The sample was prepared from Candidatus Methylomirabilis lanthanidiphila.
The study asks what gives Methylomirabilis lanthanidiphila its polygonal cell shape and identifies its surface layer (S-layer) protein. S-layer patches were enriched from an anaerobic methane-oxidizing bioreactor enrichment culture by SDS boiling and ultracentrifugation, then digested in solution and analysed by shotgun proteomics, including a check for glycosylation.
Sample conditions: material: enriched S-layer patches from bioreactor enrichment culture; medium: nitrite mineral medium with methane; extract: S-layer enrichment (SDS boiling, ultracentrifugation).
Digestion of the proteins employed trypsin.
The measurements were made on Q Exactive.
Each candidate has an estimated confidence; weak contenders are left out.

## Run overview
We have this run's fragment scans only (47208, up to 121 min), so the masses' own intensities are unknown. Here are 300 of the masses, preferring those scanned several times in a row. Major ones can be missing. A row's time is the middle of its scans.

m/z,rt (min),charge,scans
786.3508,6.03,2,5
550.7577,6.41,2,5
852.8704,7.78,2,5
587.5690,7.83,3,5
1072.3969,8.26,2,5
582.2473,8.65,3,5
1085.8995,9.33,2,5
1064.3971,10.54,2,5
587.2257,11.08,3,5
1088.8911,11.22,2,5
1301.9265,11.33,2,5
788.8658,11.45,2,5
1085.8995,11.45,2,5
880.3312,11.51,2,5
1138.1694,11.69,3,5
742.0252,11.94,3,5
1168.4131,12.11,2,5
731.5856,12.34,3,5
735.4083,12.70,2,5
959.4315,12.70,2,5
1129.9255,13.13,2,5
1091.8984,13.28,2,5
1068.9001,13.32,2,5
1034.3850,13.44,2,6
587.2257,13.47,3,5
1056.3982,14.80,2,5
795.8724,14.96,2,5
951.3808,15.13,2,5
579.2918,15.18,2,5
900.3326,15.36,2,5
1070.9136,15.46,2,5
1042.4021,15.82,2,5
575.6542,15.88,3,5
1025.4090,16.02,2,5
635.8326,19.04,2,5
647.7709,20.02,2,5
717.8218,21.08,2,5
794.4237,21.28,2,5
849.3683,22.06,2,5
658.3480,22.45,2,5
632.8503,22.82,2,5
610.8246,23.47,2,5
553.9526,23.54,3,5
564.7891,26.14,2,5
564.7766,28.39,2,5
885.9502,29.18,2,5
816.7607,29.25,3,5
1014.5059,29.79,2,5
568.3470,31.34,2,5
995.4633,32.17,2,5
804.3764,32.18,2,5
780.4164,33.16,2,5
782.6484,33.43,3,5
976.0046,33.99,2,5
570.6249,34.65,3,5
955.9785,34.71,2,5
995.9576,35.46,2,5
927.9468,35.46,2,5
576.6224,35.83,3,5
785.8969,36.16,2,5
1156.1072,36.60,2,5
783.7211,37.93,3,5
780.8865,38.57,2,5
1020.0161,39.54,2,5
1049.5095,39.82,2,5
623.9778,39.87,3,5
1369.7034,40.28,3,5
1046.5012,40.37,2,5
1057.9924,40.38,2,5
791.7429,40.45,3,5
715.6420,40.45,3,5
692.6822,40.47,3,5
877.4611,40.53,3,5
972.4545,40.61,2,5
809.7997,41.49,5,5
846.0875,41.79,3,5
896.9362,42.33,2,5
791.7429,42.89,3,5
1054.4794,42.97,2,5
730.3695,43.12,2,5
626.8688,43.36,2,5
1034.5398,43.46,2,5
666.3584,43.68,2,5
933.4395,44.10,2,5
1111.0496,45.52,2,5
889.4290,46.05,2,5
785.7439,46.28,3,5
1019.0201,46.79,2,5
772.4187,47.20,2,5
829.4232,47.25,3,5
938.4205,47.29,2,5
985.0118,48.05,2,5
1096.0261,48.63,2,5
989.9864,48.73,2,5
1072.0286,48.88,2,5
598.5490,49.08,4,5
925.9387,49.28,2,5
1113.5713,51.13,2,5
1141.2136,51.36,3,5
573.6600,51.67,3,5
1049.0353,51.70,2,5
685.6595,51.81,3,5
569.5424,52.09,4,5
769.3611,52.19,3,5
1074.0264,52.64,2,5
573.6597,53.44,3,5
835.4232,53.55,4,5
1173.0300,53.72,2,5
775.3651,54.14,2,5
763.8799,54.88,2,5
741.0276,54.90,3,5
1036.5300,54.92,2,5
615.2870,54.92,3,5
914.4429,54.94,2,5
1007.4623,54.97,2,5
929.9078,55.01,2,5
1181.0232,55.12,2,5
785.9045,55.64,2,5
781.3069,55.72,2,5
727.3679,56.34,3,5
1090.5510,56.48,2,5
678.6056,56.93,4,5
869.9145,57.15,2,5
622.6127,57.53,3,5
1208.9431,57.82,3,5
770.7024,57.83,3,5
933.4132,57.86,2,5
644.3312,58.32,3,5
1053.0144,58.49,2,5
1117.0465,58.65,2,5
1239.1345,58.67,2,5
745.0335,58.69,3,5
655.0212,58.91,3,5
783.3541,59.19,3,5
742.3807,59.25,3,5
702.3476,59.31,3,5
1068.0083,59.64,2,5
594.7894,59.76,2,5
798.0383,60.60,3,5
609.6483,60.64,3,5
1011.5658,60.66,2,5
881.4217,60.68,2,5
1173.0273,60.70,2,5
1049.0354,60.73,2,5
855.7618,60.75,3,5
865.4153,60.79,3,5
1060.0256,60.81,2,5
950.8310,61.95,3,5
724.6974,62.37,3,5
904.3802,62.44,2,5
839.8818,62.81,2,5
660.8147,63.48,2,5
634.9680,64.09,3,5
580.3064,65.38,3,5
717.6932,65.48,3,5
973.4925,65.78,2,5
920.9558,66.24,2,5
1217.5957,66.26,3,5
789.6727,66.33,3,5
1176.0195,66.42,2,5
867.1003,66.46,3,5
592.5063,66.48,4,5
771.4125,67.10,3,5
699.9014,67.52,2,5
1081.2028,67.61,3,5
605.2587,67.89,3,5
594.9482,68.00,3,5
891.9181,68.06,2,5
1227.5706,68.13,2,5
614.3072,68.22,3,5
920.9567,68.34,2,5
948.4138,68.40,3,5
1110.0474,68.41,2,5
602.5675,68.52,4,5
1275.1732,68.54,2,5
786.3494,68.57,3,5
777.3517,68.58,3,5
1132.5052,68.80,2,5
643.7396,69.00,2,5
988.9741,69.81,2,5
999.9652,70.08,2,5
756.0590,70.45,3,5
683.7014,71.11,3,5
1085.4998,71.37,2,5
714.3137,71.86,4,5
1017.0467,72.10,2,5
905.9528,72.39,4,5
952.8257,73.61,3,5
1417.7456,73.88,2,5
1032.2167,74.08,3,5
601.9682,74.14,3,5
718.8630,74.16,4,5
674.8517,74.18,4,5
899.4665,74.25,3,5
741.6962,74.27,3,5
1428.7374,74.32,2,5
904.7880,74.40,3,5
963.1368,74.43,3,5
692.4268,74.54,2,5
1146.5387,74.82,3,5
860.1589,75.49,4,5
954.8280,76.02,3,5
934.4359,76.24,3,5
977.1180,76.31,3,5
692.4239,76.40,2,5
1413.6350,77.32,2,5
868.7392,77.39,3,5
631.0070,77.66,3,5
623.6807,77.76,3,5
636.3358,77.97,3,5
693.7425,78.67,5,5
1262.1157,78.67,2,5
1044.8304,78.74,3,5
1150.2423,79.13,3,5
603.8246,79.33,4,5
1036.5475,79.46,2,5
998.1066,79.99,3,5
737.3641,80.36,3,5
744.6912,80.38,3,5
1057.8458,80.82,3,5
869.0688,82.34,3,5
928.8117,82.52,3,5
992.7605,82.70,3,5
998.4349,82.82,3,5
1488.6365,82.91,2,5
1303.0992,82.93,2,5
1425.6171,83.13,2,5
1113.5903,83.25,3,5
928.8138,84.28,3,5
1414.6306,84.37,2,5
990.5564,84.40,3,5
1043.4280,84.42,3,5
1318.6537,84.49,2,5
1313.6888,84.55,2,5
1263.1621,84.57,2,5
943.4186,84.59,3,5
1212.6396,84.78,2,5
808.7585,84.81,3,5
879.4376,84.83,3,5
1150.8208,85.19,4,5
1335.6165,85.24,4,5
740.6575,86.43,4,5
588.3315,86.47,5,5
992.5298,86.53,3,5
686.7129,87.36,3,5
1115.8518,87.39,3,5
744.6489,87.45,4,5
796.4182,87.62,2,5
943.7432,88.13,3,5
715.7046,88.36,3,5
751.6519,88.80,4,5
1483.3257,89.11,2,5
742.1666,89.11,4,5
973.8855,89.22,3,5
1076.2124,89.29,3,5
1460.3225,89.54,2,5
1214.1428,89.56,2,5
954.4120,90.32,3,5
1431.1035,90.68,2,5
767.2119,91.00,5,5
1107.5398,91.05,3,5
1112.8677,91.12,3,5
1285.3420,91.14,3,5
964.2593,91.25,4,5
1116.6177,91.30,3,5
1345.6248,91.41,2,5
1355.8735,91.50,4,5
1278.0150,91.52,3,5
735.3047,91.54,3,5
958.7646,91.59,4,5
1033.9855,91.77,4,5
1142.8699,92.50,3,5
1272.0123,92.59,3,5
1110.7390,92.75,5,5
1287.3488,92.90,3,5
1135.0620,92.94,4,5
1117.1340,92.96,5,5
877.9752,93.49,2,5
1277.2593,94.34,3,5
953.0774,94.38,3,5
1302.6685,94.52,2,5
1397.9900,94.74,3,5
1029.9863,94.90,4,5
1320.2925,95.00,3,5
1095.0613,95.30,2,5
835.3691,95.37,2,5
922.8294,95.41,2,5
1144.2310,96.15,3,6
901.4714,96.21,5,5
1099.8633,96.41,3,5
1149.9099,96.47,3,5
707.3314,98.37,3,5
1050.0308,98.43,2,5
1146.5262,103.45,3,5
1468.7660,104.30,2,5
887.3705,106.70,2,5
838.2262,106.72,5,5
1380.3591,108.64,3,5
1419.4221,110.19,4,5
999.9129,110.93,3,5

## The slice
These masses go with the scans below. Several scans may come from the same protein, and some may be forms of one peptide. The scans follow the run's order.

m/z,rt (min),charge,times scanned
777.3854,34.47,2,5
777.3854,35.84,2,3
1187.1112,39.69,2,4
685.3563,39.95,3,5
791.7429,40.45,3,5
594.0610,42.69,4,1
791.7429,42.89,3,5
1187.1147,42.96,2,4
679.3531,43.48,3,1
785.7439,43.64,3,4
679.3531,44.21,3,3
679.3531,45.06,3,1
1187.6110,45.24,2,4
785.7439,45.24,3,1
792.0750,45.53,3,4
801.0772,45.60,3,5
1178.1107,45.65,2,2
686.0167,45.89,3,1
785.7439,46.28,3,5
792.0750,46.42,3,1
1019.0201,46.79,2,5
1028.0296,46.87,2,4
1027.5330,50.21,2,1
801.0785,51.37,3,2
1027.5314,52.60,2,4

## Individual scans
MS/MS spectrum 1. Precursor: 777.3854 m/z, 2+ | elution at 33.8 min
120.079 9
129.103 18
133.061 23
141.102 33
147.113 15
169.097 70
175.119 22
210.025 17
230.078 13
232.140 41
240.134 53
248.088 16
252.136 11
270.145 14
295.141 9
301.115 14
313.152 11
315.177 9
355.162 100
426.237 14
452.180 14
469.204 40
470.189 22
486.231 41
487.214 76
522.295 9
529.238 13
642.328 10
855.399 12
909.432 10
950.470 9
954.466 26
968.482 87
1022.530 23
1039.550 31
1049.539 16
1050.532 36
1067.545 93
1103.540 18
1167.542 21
Fragment ions: 355.162 is internal PAAD; 1067.545 is b12; 968.482 is b11; 487.214 is y5; 169.097 is internal PA; 240.134 is internal PAA; 469.204 is y5-18; 1050.532 is b12-17; 141.102 is internal PA-28; 1039.550 is a12; 133.061 is y1; 470.189 is y5-17; 248.088 is y2; 1049.539 is b12-18; 301.115 is y3-18; 426.237 is b4; 230.078 is y2-18; 313.152 is internal PNT; 295.141 is internal PNT-18; 950.470 is b11-18; 522.295 is b5-17
Rank 1: LPNTLSGGGGNVPAADN
ID confidence: 90%

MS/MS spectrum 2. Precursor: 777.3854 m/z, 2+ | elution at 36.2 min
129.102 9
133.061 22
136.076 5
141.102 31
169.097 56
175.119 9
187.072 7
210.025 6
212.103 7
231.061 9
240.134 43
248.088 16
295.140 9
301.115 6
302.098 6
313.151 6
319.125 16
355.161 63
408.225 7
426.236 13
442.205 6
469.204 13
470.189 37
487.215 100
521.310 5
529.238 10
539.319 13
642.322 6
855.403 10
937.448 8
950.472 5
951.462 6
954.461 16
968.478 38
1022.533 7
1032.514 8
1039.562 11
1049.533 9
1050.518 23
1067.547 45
The same precursor as scan 1, but 2 min later. Recurring here: scan 1's b4, b11, b12, y1, y2 and y5.
Fragment ions: 487.215 is y5; 355.161 is internal PAAD; 169.097 is internal PA; 1067.547 is b12; 240.134 is internal PAA; 968.478 is b11; 470.189 is y5-17; 141.102 is internal PA-28; 1050.518 is b12-17; 133.061 is y1; 248.088 is y2; 319.125 is y3; 426.236 is b4; 539.319 is b5; 469.204 is y5-18; 231.061 is y2-17; 1049.533 is b12-18; 295.140 is internal PNT-18; 212.103 is internal PN; 408.225 is b4-18; 187.072 is internal AD; 301.115 is y3-18; 313.151 is internal PNT; 302.098 is y3-17; 951.462 is b11-17; 950.472 is b11-18; 521.310 is b5-18
Rank 1: LPNTLSGGGGNVPAADN
ID confidence: 90%

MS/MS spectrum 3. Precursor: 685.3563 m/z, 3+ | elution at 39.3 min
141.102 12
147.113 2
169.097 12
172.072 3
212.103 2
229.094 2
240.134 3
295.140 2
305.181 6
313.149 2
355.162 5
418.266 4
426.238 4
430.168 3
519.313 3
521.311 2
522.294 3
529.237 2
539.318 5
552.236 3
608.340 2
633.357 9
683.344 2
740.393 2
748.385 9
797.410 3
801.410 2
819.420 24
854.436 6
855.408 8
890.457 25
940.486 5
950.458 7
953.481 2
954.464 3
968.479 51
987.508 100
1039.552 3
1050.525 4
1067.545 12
Compared with scan 1, the neutral mass is about 500.29 Da heavier. The peaks in common include that scan's b4, b11 and b12. Moved by the same mass: that scan's y1 to 633.357 (y6 here), y2 to 748.385 (y7 here), y5 to 987.508 (y10 here).
Fragment ions: 987.508 is y10; 968.479 is b11; 890.457 is y9; 819.420 is y8; 1067.545 is b12; 141.102 is internal PA-28; 169.097 is internal PA; 633.357 is y6; 748.385 is y7; 854.436 is b10; 305.181 is y3; 940.486 is a11; 355.162 is internal PAAD; 539.318 is b5; 426.238 is b4; 1050.525 is b12-17; 418.266 is y4; 797.410 is b9; 519.313 is y5; 1039.552 is a12; 240.134 is internal PAA; 522.294 is b5-17; 172.072 is internal GN; 740.393 is b8; 313.149 is internal PNT; 295.140 is internal PNT-18; 801.410 is y8-18; 608.340 is b6-18; 212.103 is internal PN; 521.311 is b5-18; 229.094 is internal GGN; 147.113 is y1
Rank 1: LPNTLSGGGGNVPAADNTLGTK
ID confidence: 98%

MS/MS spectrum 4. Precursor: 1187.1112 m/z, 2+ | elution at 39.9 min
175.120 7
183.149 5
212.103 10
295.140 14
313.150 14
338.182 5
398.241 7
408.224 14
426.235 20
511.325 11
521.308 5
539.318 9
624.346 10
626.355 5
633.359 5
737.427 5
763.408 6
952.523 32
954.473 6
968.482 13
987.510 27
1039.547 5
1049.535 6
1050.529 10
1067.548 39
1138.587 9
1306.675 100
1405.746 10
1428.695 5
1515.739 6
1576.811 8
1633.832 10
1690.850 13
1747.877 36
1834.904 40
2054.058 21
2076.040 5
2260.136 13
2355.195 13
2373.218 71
Against scan 3, this peptide measures about 319.16 Da heavier. The peaks in common include scan 3's b4, b5, b11 and b12. Moved by the same mass: that scan's y3 to 624.346 (y5 here), y4 to 737.427 (y6 here), y6 to 952.523 (y8 here), y8 to 1138.587 (y10 here).
Fragment ions: 1306.675 is b15; 2373.218 is p; 1834.904 is y19; 1067.548 is b12; 1747.877 is y18; 952.523 is y8; 426.235 is b4; 313.150 is internal PNT; 408.224 is b4-18; 295.140 is internal PNT-18; 968.482 is b11; 2260.136 is y23; 1690.850 is y17; 511.325 is a5; 1633.832 is y16; 1405.746 is y13; 1050.529 is b12-17; 624.346 is y5; 212.103 is internal PN; 539.318 is b5; 1138.587 is y10; 1576.811 is y15; 175.120 is y1; 398.241 is a4; 1049.535 is b12-18; 338.182 is y2; 626.355 is b6; 521.308 is b5-18; 737.427 is y6; 183.149 is a2
Rank 1: LPNTLSGGGGNVPAADNTLGTKYR
ID confidence: 99%

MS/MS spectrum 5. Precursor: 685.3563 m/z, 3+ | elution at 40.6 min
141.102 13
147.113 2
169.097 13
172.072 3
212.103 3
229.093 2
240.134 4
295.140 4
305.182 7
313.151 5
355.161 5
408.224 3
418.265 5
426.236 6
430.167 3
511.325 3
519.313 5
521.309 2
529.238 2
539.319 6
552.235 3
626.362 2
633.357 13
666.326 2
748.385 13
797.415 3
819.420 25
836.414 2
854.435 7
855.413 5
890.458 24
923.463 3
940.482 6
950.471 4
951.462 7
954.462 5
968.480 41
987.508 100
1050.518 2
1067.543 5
Same precursor as scan 3. The peaks in common include scan 3's y3, y4, y5, y6, y7, y8, y9 and y10.
Fragment ions: 987.508 is y10; 968.480 is b11; 819.420 is y8; 890.458 is y9; 633.357 is y6; 169.097 is internal PA; 748.385 is y7; 141.102 is internal PA-28; 951.462 is b11-17; 305.182 is y3; 854.435 is b10; 539.319 is b5; 426.236 is b4; 940.482 is a11; 1067.543 is b12; 519.313 is y5; 355.161 is internal PAAD; 418.265 is y4; 313.151 is internal PNT; 240.134 is internal PAA; 950.471 is b11-18; 295.140 is internal PNT-18; 172.072 is internal GN; 408.224 is b4-18; 797.415 is b9; 511.325 is a5; 212.103 is internal PN; 147.113 is y1; 1050.518 is b12-17; 521.309 is b5-18; 229.093 is internal GGN
Rank 1: LPNTLSGGGGNVPAADNTLGTK
ID confidence: 99%

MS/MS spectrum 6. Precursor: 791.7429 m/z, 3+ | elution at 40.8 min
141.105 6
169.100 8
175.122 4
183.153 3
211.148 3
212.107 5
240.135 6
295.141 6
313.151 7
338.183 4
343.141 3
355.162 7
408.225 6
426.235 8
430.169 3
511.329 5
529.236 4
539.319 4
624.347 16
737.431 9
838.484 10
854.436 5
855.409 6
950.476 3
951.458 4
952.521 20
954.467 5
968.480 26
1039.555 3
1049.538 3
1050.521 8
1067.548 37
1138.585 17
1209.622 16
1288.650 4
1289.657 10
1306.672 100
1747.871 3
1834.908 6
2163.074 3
Same neutral mass as scan 4, at another charge. Shared peaks include that scan's b15, y2, y5, y6, y8, y10, y18 and y19.
Fragment ions: 1306.672 is b15; 1067.548 is b12; 968.480 is b11; 952.521 is y8; 1138.585 is y10; 624.347 is y5; 1209.622 is y11; 1289.657 is b15-17; 838.484 is y7; 737.431 is y6; 426.235 is b4; 1050.521 is b12-17; 355.162 is internal PAAD; 313.151 is internal PNT; 1834.908 is y19; 408.225 is b4-18; 295.141 is internal PNT-18; 240.135 is internal PAA; 854.436 is b10; 539.319 is b5; 338.183 is y2; 951.458 is b11-17; 1747.871 is y18; 1049.538 is b12-18; 1039.555 is a12; 950.476 is b11-18; 2163.074 is y22
Rank 1: LPNTLSGGGGNVPAADNTLGTKYR
ID confidence: 99%

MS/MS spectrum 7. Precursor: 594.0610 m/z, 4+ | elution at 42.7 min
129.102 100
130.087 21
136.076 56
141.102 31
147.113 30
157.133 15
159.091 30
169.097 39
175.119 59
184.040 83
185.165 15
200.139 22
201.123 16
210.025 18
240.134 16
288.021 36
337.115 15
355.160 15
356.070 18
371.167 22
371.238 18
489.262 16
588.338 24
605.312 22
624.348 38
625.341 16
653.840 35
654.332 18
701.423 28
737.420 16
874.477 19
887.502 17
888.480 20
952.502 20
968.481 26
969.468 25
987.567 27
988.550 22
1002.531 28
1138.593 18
The same neutral mass as scan 4, in a different charge state, but 3 min later. The peaks in common include that scan's b11, y1, y5, y6 and y10.
Fragment ions: 175.119 is y1; 136.076 is imm Y; 624.348 is y5; 653.840 is y12^2; 968.481 is b11; 605.312 is y11^2; 1138.593 is y10; 240.134 is internal PAA; 737.420 is y6; 355.160 is internal PAAD
Rank 1: LPNTLSGGGGNVPAADNTLGTKYR
ID confidence: 90%

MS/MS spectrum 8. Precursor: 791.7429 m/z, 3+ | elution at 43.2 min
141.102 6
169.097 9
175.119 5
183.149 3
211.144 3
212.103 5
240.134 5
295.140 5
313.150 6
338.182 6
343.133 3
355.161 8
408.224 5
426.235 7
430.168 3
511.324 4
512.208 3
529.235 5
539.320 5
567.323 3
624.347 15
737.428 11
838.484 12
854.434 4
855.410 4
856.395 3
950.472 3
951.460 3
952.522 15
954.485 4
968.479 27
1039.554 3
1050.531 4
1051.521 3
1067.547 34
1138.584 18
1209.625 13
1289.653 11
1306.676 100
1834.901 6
Same precursor as scan 6, but 2 min later. Shared peaks include scan 6's y2, y5, y6, y7, y8, y10, y11 and y19.
Fragment ions: 1306.676 is b15; 1067.547 is b12; 968.479 is b11; 1138.584 is y10; 624.347 is y5; 952.522 is y8; 1209.625 is y11; 838.484 is y7; 1289.653 is b15-17; 737.428 is y6; 169.097 is internal PA; 355.161 is internal PAAD; 426.235 is b4; 141.102 is internal PA-28; 338.182 is y2; 313.150 is internal PNT; 1834.901 is y19; 240.134 is internal PAA; 212.103 is internal PN; 295.140 is internal PNT-18; 539.320 is b5; 175.119 is y1; 408.224 is b4-18; 1050.531 is b12-17; 854.434 is b10; 511.324 is a5; 183.149 is a2; 951.460 is b11-17; 567.323 is y4; 1039.554 is a12; 211.144 is b2; 950.472 is b11-18
Rank 1: LPNTLSGGGGNVPAADNTLGTKYR
ID confidence: 99%

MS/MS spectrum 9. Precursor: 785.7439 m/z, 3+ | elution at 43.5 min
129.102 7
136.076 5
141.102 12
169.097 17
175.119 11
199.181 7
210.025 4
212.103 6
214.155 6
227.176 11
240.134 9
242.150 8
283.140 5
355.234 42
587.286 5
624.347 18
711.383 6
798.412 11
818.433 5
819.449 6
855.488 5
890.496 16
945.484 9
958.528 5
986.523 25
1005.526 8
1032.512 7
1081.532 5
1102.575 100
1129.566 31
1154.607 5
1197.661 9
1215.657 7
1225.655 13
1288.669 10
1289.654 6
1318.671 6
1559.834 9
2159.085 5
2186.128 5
Fragment ions: 1102.575 is y10-18; 624.347 is y5; 175.119 is y1; 1288.669 is y12; 240.134 is internal PAA; 1032.512 is y9-17; 1289.654 is b15-17; 136.076 is imm Y
Rank 1: LPNTLSGGGGNVPAAD(-18.01)NTLGTKYR
ID confidence: 15%
Competing matches: LPNTLSGGGGNVPAADNT(-18.01)LGTKYR (prob. 15%)

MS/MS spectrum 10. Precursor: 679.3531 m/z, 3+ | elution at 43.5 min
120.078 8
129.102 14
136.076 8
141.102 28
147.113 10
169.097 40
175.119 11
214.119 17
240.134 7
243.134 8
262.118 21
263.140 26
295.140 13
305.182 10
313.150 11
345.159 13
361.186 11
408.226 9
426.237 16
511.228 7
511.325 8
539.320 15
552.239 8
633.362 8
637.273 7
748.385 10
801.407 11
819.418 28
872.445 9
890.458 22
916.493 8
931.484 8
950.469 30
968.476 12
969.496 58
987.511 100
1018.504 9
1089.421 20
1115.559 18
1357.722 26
Fragment ions: 987.511 is y10; 969.496 is y10-18; 169.097 is internal PA; 950.469 is b11; 819.418 is y8; 141.102 is internal PA-28; 890.458 is y9; 214.119 is internal NV; 426.237 is b4; 539.320 is b5; 129.102 is y1-18; 295.140 is internal PNT-18; 313.150 is internal PNT; 801.407 is y8-18; 305.182 is y3; 748.385 is y7; 147.113 is y1; 872.445 is y9-18; 408.226 is b4-18; 511.325 is a5; 633.362 is y6; 240.134 is internal LS(-18.01)G
Rank 1: LPNTLS(-18.01)GGGGNVPAADNTLGTK
ID confidence: 35%

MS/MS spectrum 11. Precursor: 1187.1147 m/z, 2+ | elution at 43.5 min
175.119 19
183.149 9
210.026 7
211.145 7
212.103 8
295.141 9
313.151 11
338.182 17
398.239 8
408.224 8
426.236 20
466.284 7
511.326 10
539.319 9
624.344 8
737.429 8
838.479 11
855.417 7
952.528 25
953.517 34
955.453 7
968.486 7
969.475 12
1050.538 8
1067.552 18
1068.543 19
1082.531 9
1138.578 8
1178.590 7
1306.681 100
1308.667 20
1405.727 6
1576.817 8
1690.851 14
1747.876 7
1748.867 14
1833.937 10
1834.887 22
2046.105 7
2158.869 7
Same neutral mass as scan 7, at another charge. Shared peaks include that scan's b11, y1, y5, y6 and y10.
Fragment ions: 1306.681 is b15; 952.528 is y8; 1834.887 is y19; 426.236 is b4; 175.119 is y1; 1067.552 is b12; 338.182 is y2; 1748.867 is y18 M+1; 1690.851 is y17; 313.151 is internal PNT; 838.479 is y7; 511.326 is a5; 295.141 is internal PNT-18; 539.319 is b5; 183.149 is a2; 1138.578 is y10; 737.429 is y6; 212.103 is internal PN; 408.224 is b4-18; 624.344 is y5; 398.239 is a4; 1050.538 is b12-17; 1576.817 is y15; 1747.876 is y18; 211.145 is b2; 968.486 is b11; 466.284 is y3; 1178.590 is p-17^2; 1405.727 is y13
Rank 1: LPNTLSGGGGNVPAADNTLGTKYR
ID confidence: 99%

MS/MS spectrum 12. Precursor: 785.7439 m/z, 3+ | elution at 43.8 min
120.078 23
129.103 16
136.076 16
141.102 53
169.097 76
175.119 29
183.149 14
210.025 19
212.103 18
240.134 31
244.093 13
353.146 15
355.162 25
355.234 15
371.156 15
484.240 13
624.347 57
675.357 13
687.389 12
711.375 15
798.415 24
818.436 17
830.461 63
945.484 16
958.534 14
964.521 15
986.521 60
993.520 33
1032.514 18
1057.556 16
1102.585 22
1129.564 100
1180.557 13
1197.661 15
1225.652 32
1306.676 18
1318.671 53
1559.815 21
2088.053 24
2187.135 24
Fragment ions: 1129.564 is b13-17; 624.347 is y5; 240.134 is internal LS(-18.01)G; 175.119 is y1; 355.162 is internal PAAD; 1032.514 is b12-17; 1306.676 is y12; 136.076 is imm Y; 183.149 is a2
Rank 1: LPNTLS(-18.01)GGGGNVPAADNTLGTKYR
ID confidence: 20%
Competing matches: LPNT(-18.01)LSGGGGNVPAADNTLGTKYR (prob. 15%)

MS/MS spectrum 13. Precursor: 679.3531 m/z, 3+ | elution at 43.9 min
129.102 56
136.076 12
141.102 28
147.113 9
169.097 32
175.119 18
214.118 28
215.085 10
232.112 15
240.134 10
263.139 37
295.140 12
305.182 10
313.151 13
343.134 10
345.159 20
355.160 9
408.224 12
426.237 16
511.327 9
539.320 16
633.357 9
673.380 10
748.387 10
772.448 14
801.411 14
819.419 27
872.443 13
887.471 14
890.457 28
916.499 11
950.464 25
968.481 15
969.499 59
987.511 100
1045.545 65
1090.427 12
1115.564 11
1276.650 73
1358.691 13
Fragment ions: none
Rank 1: none found

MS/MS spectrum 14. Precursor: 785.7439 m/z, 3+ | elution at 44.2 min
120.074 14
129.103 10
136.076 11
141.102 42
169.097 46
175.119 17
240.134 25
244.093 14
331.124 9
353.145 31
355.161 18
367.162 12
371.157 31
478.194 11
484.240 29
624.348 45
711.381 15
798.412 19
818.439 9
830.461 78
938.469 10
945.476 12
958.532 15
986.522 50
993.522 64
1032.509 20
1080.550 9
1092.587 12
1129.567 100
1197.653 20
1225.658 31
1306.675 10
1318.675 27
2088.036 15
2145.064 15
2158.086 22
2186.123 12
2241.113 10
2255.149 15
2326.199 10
Fragment ions: 1129.567 is b13-17; 624.348 is y5; 240.134 is internal LS(-18.01)G; 1032.509 is b12-17; 355.161 is internal PAAD; 175.119 is y1; 2145.064 is y22; 136.076 is imm Y; 1306.675 is y12; 331.124 is internal DNT
Rank 1: LPNTLS(-18.01)GGGGNVPAADNTLGTKYR
ID confidence: 20%
Competing matches: LPNT(-18.01)LSGGGGNVPAADNTLGTKYR (prob. 15%)

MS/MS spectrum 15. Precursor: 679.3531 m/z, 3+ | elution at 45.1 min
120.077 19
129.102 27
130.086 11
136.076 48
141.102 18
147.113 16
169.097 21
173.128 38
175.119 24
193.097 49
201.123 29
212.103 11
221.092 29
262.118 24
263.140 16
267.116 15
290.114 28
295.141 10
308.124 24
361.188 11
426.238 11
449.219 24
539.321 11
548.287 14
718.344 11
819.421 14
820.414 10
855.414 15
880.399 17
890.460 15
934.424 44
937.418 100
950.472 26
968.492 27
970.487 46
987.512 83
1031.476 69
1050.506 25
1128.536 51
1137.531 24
Fragment ions: 987.512 is y10; 970.487 is y10-17; 201.123 is y4-17^2; 129.102 is y1-18; 950.472 is b11; 147.113 is y1; 890.460 is y9; 819.421 is y8; 130.086 is y1-17; 539.321 is b5; 426.238 is b4
Rank 1: LPNTLS(-18.01)GGGGNVPAADNTLGTK
ID confidence: 35%

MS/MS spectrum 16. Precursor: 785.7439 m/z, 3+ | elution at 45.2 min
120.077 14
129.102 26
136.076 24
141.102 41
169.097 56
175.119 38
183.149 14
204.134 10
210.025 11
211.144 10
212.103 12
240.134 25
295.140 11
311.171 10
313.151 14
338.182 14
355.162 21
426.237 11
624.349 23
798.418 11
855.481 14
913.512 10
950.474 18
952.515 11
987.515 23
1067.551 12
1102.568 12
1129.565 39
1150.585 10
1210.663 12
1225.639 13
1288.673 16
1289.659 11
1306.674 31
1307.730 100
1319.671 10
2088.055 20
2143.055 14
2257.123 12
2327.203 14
Fragment ions: 1129.565 is b13-17; 175.119 is y1; 1306.674 is y12; 240.134 is internal LS(-18.01)G; 136.076 is imm Y; 624.349 is y5; 355.162 is internal PAAD; 950.474 is b11; 1288.673 is b15; 313.151 is internal PNT; 183.149 is a2; 338.182 is y2; 1067.551 is y9; 426.237 is b4; 952.515 is y8; 295.140 is internal PNT-18; 1289.659 is y12-17; 211.144 is b2; 311.171 is internal NVP
Rank 1: LPNTLS(-18.01)GGGGNVPAADNTLGTKYR
ID confidence: 35%

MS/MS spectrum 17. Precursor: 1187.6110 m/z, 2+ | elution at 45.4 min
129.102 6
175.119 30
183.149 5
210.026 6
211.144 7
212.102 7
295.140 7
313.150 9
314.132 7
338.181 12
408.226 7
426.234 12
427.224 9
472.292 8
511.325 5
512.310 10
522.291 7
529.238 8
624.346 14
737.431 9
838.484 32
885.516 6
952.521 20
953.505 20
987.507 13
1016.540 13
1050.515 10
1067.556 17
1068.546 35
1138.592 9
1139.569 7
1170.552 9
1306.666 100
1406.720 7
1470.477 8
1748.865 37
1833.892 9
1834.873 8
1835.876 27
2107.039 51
Fragment ions: 1306.666 is y12; 1748.865 is y18; 1068.546 is b12; 838.484 is y7; 175.119 is y1; 1835.876 is y19; 952.521 is y8; 1067.556 is y9; 624.346 is y5; 426.234 is b4; 338.181 is y2; 1050.515 is b12-18; 737.431 is y6; 1138.592 is y10; 313.150 is internal PNT; 408.226 is b4-18; 212.102 is internal PN; 295.140 is internal PNT-18; 211.144 is b2; 522.291 is b5-17; 183.149 is a2
Rank 1: LPNTLSGGGGN(+0.98)VPAADNTLGTKYR
ID confidence: 50%
Competing matches: LPNTLSGGGGNVPAADN(+0.98)TLGTKYR (prob. 5%)

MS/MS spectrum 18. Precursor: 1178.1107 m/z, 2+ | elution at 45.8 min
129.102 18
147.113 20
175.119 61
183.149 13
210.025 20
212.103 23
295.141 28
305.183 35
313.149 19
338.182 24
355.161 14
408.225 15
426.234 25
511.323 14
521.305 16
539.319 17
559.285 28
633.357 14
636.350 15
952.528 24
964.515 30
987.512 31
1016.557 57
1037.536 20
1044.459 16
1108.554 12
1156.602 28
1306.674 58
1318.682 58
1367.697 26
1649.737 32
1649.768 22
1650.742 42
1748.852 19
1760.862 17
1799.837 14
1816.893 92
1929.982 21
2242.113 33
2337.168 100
Fragment ions: 1816.893 is y19; 175.119 is y1; 1306.674 is y12; 2242.113 is y23; 295.141 is internal PNT-18; 426.234 is b4; 952.528 is y8; 338.182 is y2; 1929.982 is y20; 313.149 is internal PNT; 539.319 is b5; 521.305 is b5-18; 408.225 is b4-18; 355.161 is internal PAAD; 511.323 is a5; 183.149 is a2
Rank 1: LPNTLS(-18.01)GGGGNVPAADNTLGTKYR
ID confidence: 35%

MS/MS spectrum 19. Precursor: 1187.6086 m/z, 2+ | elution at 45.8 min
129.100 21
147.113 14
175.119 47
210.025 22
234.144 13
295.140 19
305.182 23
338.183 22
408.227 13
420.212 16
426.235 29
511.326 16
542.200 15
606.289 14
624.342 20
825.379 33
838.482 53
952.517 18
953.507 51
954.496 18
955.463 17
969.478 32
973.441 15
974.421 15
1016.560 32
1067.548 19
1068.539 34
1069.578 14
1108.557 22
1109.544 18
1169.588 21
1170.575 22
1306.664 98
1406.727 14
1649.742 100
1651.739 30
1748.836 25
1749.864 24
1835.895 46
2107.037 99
Against scan 11, the neutral mass is about 0.99 Da heavier. Recurring here: scan 11's b4, b12, b15, y1, y2, y5 and y7. Shifted by that mass: that scan's y8 to 953.507, y13 to 1406.727, y18 to 1748.836, y19 to 1835.895.
Fragment ions: 1306.664 is b15; 838.482 is y7; 953.507 is y8; 175.119 is y1; 1835.895 is y19; 1068.539 is y9; 426.235 is b4; 1748.836 is y18; 338.183 is y2; 624.342 is y5; 1067.548 is b12; 1406.727 is y13; 408.227 is b4-18
Rank 1: LPNTLSGGGGNVPAADN(+0.98)TLGTKYR
ID confidence: 50%
Competing matches: LPNTLSGGGGN(+0.98)VPAADNTLGTKYR (prob. 30%)

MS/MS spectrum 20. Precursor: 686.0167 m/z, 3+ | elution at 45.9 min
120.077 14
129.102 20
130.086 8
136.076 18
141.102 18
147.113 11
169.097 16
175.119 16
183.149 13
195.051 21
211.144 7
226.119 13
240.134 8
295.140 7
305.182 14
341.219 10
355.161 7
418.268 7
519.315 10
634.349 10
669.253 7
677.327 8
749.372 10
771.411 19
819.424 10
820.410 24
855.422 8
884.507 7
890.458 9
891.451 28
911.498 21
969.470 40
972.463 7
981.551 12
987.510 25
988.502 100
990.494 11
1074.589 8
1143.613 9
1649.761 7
Against scan 3, the neutral mass is about 1.98 Da heavier. Recurring here: that scan's y1, y3, y4 and y5.
Fragment ions: 988.502 is y10; 969.470 is b11; 891.451 is y9; 820.410 is y8; 129.102 is y1-18; 141.102 is internal PA-28; 169.097 is internal PA; 305.182 is y3; 183.149 is a2; 147.113 is y1; 519.315 is y5; 634.349 is y6; 749.372 is y7; 240.134 is internal PAA; 855.422 is b10; 130.086 is y1-17; 418.268 is y4; 211.144 is b2; 355.161 is internal PAAD
Rank 1: LPN(+0.98)TLSGGGGNVPAADN(+0.98)TLGTK
ID confidence: 60%
Competing matches: LPNTLSGGGGN(+0.98)VPAADN(+0.98)TLGTK (prob. 25%); LPNTLSGGGGNVPAADN(+0.98)TLGTK at M+1 (prob. 5%)

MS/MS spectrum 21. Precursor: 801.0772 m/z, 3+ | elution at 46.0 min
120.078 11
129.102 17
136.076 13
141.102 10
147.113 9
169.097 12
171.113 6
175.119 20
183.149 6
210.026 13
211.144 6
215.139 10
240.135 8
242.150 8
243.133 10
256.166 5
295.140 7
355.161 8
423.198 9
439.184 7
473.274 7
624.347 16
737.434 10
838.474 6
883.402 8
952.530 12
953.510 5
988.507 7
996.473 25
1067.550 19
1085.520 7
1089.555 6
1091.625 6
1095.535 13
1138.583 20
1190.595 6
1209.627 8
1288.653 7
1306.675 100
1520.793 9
Against scan 7, the neutral mass is about 27.99 Da heavier. Shared peaks include scan 7's y1, y5, y6 and y10. Shifted by that mass: that scan's b11 to 996.473.
Fragment ions: 1306.675 is y12; 996.473 is b11; 175.119 is y1; 1138.583 is y10; 1067.550 is y9; 624.347 is y5; 136.076 is imm Y; 1095.535 is b12; 169.097 is internal PA; 952.530 is y8; 737.434 is y6; 141.102 is internal PA-28; 215.139 is internal TL; 240.135 is internal PAA; 355.161 is internal PAAD; 1209.627 is y11; 988.507 is y20^2; 1288.653 is y12-18; 183.149 is a2; 171.113 is internal LG; 211.144 is b2; 838.474 is y7
Rank 1: LPNTLS(+27.99)GGGGNVPAADNTLGTKYR
ID confidence: 65%
Competing matches: LPNT(+27.99)LSGGGGNVPAADNTLGTKYR (prob. 10%)

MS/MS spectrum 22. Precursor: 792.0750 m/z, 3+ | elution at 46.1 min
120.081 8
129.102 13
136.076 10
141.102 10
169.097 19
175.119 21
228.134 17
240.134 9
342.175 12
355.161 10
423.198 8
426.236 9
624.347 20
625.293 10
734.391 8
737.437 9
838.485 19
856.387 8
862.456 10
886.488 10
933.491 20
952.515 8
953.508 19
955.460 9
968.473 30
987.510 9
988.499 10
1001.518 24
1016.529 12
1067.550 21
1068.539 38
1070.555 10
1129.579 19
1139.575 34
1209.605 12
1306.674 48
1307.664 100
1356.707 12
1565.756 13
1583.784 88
Compared with scan 7, this peptide measures about 0.99 Da heavier. The peaks in common include scan 7's b11, y1, y5 and y6. Shifted by that mass: that scan's y10 to 1139.575.
Fragment ions: 1307.664 is y12; 1306.674 is b15; 1068.539 is y9; 1139.575 is y10; 968.473 is b11; 175.119 is y1; 1067.550 is b12; 624.347 is y5; 838.485 is y7; 953.508 is y8; 169.097 is internal PA; 141.102 is internal PA-28; 355.161 is internal PAAD; 136.076 is imm Y; 737.437 is y6; 240.134 is internal PAA; 426.236 is b4
Rank 1: LPNTLSGGGGNVPAADN(+0.98)TLGTKYR
ID confidence: 90%

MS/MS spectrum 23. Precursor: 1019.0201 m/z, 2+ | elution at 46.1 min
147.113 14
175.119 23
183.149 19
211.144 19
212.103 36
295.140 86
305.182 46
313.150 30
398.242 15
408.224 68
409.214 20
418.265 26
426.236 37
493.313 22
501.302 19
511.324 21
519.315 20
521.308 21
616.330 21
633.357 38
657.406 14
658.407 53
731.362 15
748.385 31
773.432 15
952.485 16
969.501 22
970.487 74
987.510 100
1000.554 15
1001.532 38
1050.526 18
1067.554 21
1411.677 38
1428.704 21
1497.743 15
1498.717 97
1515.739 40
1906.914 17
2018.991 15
Fragment ions: none
Rank 1: no peptide assigned

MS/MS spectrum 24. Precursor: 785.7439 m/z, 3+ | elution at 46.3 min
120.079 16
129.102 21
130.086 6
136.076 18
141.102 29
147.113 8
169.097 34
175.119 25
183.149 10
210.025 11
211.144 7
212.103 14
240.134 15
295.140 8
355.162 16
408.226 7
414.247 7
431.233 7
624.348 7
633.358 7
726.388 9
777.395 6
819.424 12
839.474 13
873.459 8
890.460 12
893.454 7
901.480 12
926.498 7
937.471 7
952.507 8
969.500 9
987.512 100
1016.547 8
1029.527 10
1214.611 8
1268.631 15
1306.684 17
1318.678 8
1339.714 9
Fragment ions: 175.119 is y1; 136.076 is imm Y; 1306.684 is y12; 183.149 is a2; 211.144 is b2; 624.348 is y5; 408.226 is b4-18
Rank 1: LPNTLS(-18.01)GGGGNVPAADNTLGTKYR
ID confidence: 20%
Competing matches: LPNT(-18.01)LSGGGGNVPAADNTLGTKYR (prob. 15%)

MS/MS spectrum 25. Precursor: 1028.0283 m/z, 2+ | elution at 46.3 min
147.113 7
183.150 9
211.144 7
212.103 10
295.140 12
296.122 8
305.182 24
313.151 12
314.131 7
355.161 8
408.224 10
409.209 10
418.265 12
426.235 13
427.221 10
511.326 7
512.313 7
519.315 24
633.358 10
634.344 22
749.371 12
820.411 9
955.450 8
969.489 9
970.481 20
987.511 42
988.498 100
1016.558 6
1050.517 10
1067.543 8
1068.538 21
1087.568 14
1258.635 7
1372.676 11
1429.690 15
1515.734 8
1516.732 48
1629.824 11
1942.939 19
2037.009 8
Against scan 3, the neutral mass is about 0.99 Da heavier. Shared peaks include scan 3's b4, b12, y1, y3, y4 and y5. Moved by the same mass: that scan's y6 to 634.344, y7 to 749.371, y8 to 820.411, y10 to 988.498.
Fragment ions: 988.498 is y10; 1516.732 is y17; 519.315 is y5; 305.182 is y3; 634.344 is y6; 970.481 is y10-18; 1429.690 is y16; 1087.568 is y11; 426.235 is b4; 313.151 is internal PNT; 295.140 is internal PNT-18; 749.371 is y7; 418.265 is y4; 1629.824 is y18; 1372.676 is y15; 409.209 is b4-17; 212.103 is internal PN; 1050.517 is b12-17; 408.224 is b4-18; 820.411 is y8; 183.150 is a2; 355.161 is internal PAAD; 1067.543 is b12; 1258.635 is y13; 211.144 is b2; 147.113 is y1
Rank 1: LPNTLSGGGGNVPAADN(+0.98)TLGTK
ID confidence: 98%

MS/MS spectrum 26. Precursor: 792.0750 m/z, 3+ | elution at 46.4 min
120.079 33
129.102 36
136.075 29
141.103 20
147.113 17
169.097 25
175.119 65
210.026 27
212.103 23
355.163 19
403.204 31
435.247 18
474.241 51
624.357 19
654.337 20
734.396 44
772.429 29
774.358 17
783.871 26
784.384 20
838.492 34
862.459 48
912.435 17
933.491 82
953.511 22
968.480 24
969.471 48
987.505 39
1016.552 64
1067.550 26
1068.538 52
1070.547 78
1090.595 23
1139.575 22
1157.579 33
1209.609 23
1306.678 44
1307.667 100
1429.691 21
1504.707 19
Same precursor as scan 22 and at about the same time. The peaks in common include that scan's b15, y1, y5, y7, y8, y9, y10 and y12.
Fragment ions: 1307.667 is y12; 175.119 is y1; 1068.538 is y9; 1306.678 is b15; 838.492 is y7; 136.075 is imm Y; 1067.550 is b12; 968.480 is b11; 1139.575 is y10; 953.511 is y8; 654.337 is y12^2; 355.163 is internal PAAD; 624.357 is y5
Rank 1: LPNTLSGGGGNVPAADN(+0.98)TLGTKYR
ID confidence: 70%

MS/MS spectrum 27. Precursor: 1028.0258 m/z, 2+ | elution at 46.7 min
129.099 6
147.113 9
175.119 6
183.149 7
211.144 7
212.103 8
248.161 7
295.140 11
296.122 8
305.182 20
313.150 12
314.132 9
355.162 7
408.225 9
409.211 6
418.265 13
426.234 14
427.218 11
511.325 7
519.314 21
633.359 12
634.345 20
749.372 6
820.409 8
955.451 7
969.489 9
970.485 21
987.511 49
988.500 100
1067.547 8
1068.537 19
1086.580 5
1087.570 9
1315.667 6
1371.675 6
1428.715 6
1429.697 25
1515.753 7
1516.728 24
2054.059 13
Same precursor as scan 25 and at about the same time. The peaks in common include that scan's y5, y6, y7, y8, y10, y11, y16 and y17.
Fragment ions: 988.500 is y10; 1429.697 is y16; 1516.728 is y17; 970.485 is y10-18; 519.314 is y5; 305.182 is y3; 634.345 is y6; 426.234 is b4; 418.265 is y4; 313.150 is internal PNT; 295.140 is internal PNT-18; 1087.570 is y11; 408.225 is b4-18; 147.113 is y1; 820.409 is y8; 212.103 is internal PN; 1067.547 is b12; 211.144 is b2; 248.161 is y2; 183.149 is a2; 355.162 is internal PAAD; 1315.667 is y14; 409.211 is b4-17; 749.372 is y7
Rank 1: LPNTLSGGGGNVPAADN(+0.98)TLGTK
ID confidence: 95%

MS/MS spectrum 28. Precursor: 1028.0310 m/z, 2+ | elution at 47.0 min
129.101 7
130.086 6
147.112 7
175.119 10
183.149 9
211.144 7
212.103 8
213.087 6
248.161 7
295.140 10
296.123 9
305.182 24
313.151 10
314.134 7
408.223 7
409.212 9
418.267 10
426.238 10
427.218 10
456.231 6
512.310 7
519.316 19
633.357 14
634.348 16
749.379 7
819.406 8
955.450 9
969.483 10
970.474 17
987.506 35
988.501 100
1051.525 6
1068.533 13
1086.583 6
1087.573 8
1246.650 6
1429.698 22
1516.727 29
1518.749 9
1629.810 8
Same precursor as scan 25. A modification may sit on another residue here, which would move the fragments between the two sites. Recurring here: that scan's b4, y1, y3, y4, y5, y16, y17 and y18.
Fragment ions: 987.506 is y10; 1516.727 is y17; 305.182 is y3; 1429.698 is y16; 519.316 is y5; 970.474 is y10-17; 633.357 is y6; 1068.533 is b12; 295.140 is internal PNT-18; 418.267 is y4; 313.151 is internal PNT; 426.238 is b4; 409.212 is b4-17; 183.149 is a2; 1629.810 is y18; 212.103 is internal PN; 408.223 is b4-18; 248.161 is y2; 129.101 is y1-18; 211.144 is b2; 147.112 is y1; 1086.583 is y11; 130.086 is y1-17
Rank 1: LPNTLSGGGGN(+0.98)VPAADNTLGTK
ID confidence: 80%
Competing matches: LPNTLSGGGGNVPAADN(+0.98)TLGTK (prob. 10%)

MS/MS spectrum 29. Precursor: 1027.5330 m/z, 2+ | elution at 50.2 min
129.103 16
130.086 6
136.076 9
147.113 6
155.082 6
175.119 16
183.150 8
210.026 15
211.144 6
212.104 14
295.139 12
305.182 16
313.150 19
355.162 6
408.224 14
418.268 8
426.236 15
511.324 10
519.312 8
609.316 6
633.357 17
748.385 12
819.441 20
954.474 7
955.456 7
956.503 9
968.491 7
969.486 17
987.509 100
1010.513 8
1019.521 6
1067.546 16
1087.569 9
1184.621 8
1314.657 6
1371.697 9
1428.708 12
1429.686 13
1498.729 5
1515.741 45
Same neutral mass as scan 3, in a different charge state, but 11 min later. The peaks in common include scan 3's b12, y1, y3, y4, y5, y6, y7 and y10.
Fragment ions: 987.509 is y10; 1515.741 is y17; 313.150 is internal PNT; 969.486 is y10-18; 633.357 is y6; 1067.546 is b12; 305.182 is y3; 129.103 is y1-18; 426.236 is b4; 408.224 is b4-18; 212.104 is internal PN; 295.139 is internal PNT-18; 748.385 is y7; 1428.708 is y16; 1371.697 is y15; 519.312 is y5; 418.268 is y4; 183.150 is a2; 968.491 is b11; 130.086 is y1-17; 211.144 is b2; 1314.657 is y14; 355.162 is internal PAAD; 147.113 is y1; 609.316 is b6-17; 1498.729 is y17-17
Rank 1: LPNTLSGGGGNVPAADNTLGTK
ID confidence: 99%

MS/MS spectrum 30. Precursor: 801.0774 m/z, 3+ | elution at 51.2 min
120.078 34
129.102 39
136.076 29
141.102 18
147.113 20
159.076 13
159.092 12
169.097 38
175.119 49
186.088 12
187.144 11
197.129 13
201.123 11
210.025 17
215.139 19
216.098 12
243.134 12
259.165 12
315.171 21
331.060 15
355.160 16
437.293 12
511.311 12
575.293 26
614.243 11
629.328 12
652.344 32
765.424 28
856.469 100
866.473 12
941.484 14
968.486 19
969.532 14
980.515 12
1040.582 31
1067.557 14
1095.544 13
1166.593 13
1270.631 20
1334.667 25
Fragment ions: 175.119 is y1; 652.344 is y5; 136.076 is imm Y; 765.424 is y6; 1334.667 is y12; 968.486 is b11; 355.160 is internal PAAD; 1067.557 is b12; 1166.593 is y10; 1095.544 is y9; 980.515 is y8; 866.473 is y7
Rank 1: LPNTLSGGGGNVPAADNTLGTK(+27.99)YR
ID confidence: 40%

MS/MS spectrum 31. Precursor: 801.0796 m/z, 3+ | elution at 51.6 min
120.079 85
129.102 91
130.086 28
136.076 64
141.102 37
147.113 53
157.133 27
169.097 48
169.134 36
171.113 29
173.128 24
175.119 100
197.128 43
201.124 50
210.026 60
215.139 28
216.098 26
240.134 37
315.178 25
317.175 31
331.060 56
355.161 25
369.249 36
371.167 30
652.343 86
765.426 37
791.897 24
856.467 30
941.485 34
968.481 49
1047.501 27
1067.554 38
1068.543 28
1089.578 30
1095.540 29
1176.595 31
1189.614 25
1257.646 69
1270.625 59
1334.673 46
Fragment ions: 175.119 is y1; 652.343 is y5; 136.076 is imm Y; 968.481 is b11; 1334.673 is y12; 1067.554 is b12; 765.426 is y6; 240.134 is internal PAA; 1095.540 is y9; 355.161 is internal PAAD
Rank 1: LPNTLSGGGGNVPAADNTLGTK(+27.99)YR
ID confidence: 40%

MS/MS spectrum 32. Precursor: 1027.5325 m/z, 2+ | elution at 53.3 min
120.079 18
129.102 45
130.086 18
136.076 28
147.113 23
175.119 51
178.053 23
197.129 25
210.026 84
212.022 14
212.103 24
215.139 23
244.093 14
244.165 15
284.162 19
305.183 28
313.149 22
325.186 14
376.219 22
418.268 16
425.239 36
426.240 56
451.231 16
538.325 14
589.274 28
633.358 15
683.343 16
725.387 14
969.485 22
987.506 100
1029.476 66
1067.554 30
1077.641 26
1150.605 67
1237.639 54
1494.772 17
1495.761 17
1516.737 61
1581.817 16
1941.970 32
The same precursor as scan 29, but 3 min later. Shared peaks include that scan's b4, b12, y1, y3, y4, y6 and y10.
Fragment ions: 987.506 is y10; 426.240 is b4; 129.102 is y1-18; 1067.554 is b12; 305.183 is y3; 147.113 is y1; 313.149 is internal PNT; 130.086 is y1-17; 418.268 is y4; 633.358 is y6; 325.186 is b3
Rank 1: LPNTLSGGGGNVPAADNTLGTK
ID confidence: 90%

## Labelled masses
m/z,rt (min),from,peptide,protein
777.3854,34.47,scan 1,LPNTLSGGGGNVPAADN,IPTL-CTERM protein sorting domain-containing protein (A0A564ZIL9)
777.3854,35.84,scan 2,LPNTLSGGGGNVPAADN,IPTL-CTERM protein sorting domain-containing protein (A0A564ZIL9)
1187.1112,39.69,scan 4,LPNTLSGGGGNVPAADNTLGTKYR,IPTL-CTERM protein sorting domain-containing protein (A0A564ZIL9)
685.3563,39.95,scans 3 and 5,LPNTLSGGGGNVPAADNTLGTK,IPTL-CTERM protein sorting domain-containing protein (A0A564ZIL9)
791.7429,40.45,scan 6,LPNTLSGGGGNVPAADNTLGTKYR,IPTL-CTERM protein sorting domain-containing protein (A0A564ZIL9)
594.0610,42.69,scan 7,LPNTLSGGGGNVPAADNTLGTKYR,IPTL-CTERM protein sorting domain-containing protein (A0A564ZIL9)
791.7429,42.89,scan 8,LPNTLSGGGGNVPAADNTLGTKYR,IPTL-CTERM protein sorting domain-containing protein (A0A564ZIL9)
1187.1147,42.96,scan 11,LPNTLSGGGGNVPAADNTLGTKYR,IPTL-CTERM protein sorting domain-containing protein (A0A564ZIL9)
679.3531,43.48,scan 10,LPNTLS(-18.01)GGGGNVPAADNTLGTK (only a guess),"IPTL-CTERM protein sorting domain-containing protein (A0A564ZIL9), if the peptide is right"
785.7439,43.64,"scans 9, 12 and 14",LPNTLS(-18.01)GGGGNVPAADNTLGTKYR (only a guess),"IPTL-CTERM protein sorting domain-containing protein (A0A564ZIL9), if the peptide is right"
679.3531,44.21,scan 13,no label,-
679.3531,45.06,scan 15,LPNTLS(-18.01)GGGGNVPAADNTLGTK (only a guess),"IPTL-CTERM protein sorting domain-containing protein (A0A564ZIL9), if the peptide is right"
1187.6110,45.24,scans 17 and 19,LPNTLSGGGGNVPAADN(+0.98)TLGTKYR (uncertain),"IPTL-CTERM protein sorting domain-containing protein (A0A564ZIL9), if the peptide is right"
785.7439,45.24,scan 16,LPNTLS(-18.01)GGGGNVPAADNTLGTKYR (only a guess),"IPTL-CTERM protein sorting domain-containing protein (A0A564ZIL9), if the peptide is right"
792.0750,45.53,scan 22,LPNTLSGGGGNVPAADN(+0.98)TLGTKYR,IPTL-CTERM protein sorting domain-containing protein (A0A564ZIL9)
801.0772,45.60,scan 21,LPNTLS(+27.99)GGGGNVPAADNTLGTKYR (uncertain),"IPTL-CTERM protein sorting domain-containing protein (A0A564ZIL9), if the peptide is right"
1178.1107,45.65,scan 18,LPNTLS(-18.01)GGGGNVPAADNTLGTKYR (only a guess),"IPTL-CTERM protein sorting domain-containing protein (A0A564ZIL9), if the peptide is right"
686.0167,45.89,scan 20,LPN(+0.98)TLSGGGGNVPAADN(+0.98)TLGTK (modification uncertain),IPTL-CTERM protein sorting domain-containing protein (A0A564ZIL9)
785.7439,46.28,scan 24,LPNTLS(-18.01)GGGGNVPAADNTLGTKYR (only a guess),"IPTL-CTERM protein sorting domain-containing protein (A0A564ZIL9), if the peptide is right"
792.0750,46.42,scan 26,LPNTLSGGGGNVPAADN(+0.98)TLGTKYR (uncertain),"IPTL-CTERM protein sorting domain-containing protein (A0A564ZIL9), if the peptide is right"
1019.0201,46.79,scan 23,no label,-
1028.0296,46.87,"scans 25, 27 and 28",LPNTLSGGGGNVPAADN(+0.98)TLGTK,IPTL-CTERM protein sorting domain-containing protein (A0A564ZIL9)
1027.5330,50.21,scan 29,LPNTLSGGGGNVPAADNTLGTK,IPTL-CTERM protein sorting domain-containing protein (A0A564ZIL9)
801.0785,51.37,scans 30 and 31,LPNTLSGGGGNVPAADNTLGTK(+27.99)YR (only a guess),"IPTL-CTERM protein sorting domain-containing protein (A0A564ZIL9), if the peptide is right"
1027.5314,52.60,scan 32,LPNTLSGGGGNVPAADNTLGTK,IPTL-CTERM protein sorting domain-containing protein (A0A564ZIL9)

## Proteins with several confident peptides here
- Scans 1, 2, 3, 4, 5, 6, 7, 8, 11, 20, 22, 25, 27, 28, 29 and 32: 3 peptides of IPTL-CTERM protein sorting domain-containing protein (MELA_00855, A0A564ZIL9). These scans cover residues 150-173 of its 316 residues. Scans 9, 10, 12, 14, 15, 16, 17, 18, 19, 21, 24, 26, 30 and 31 may belong here too.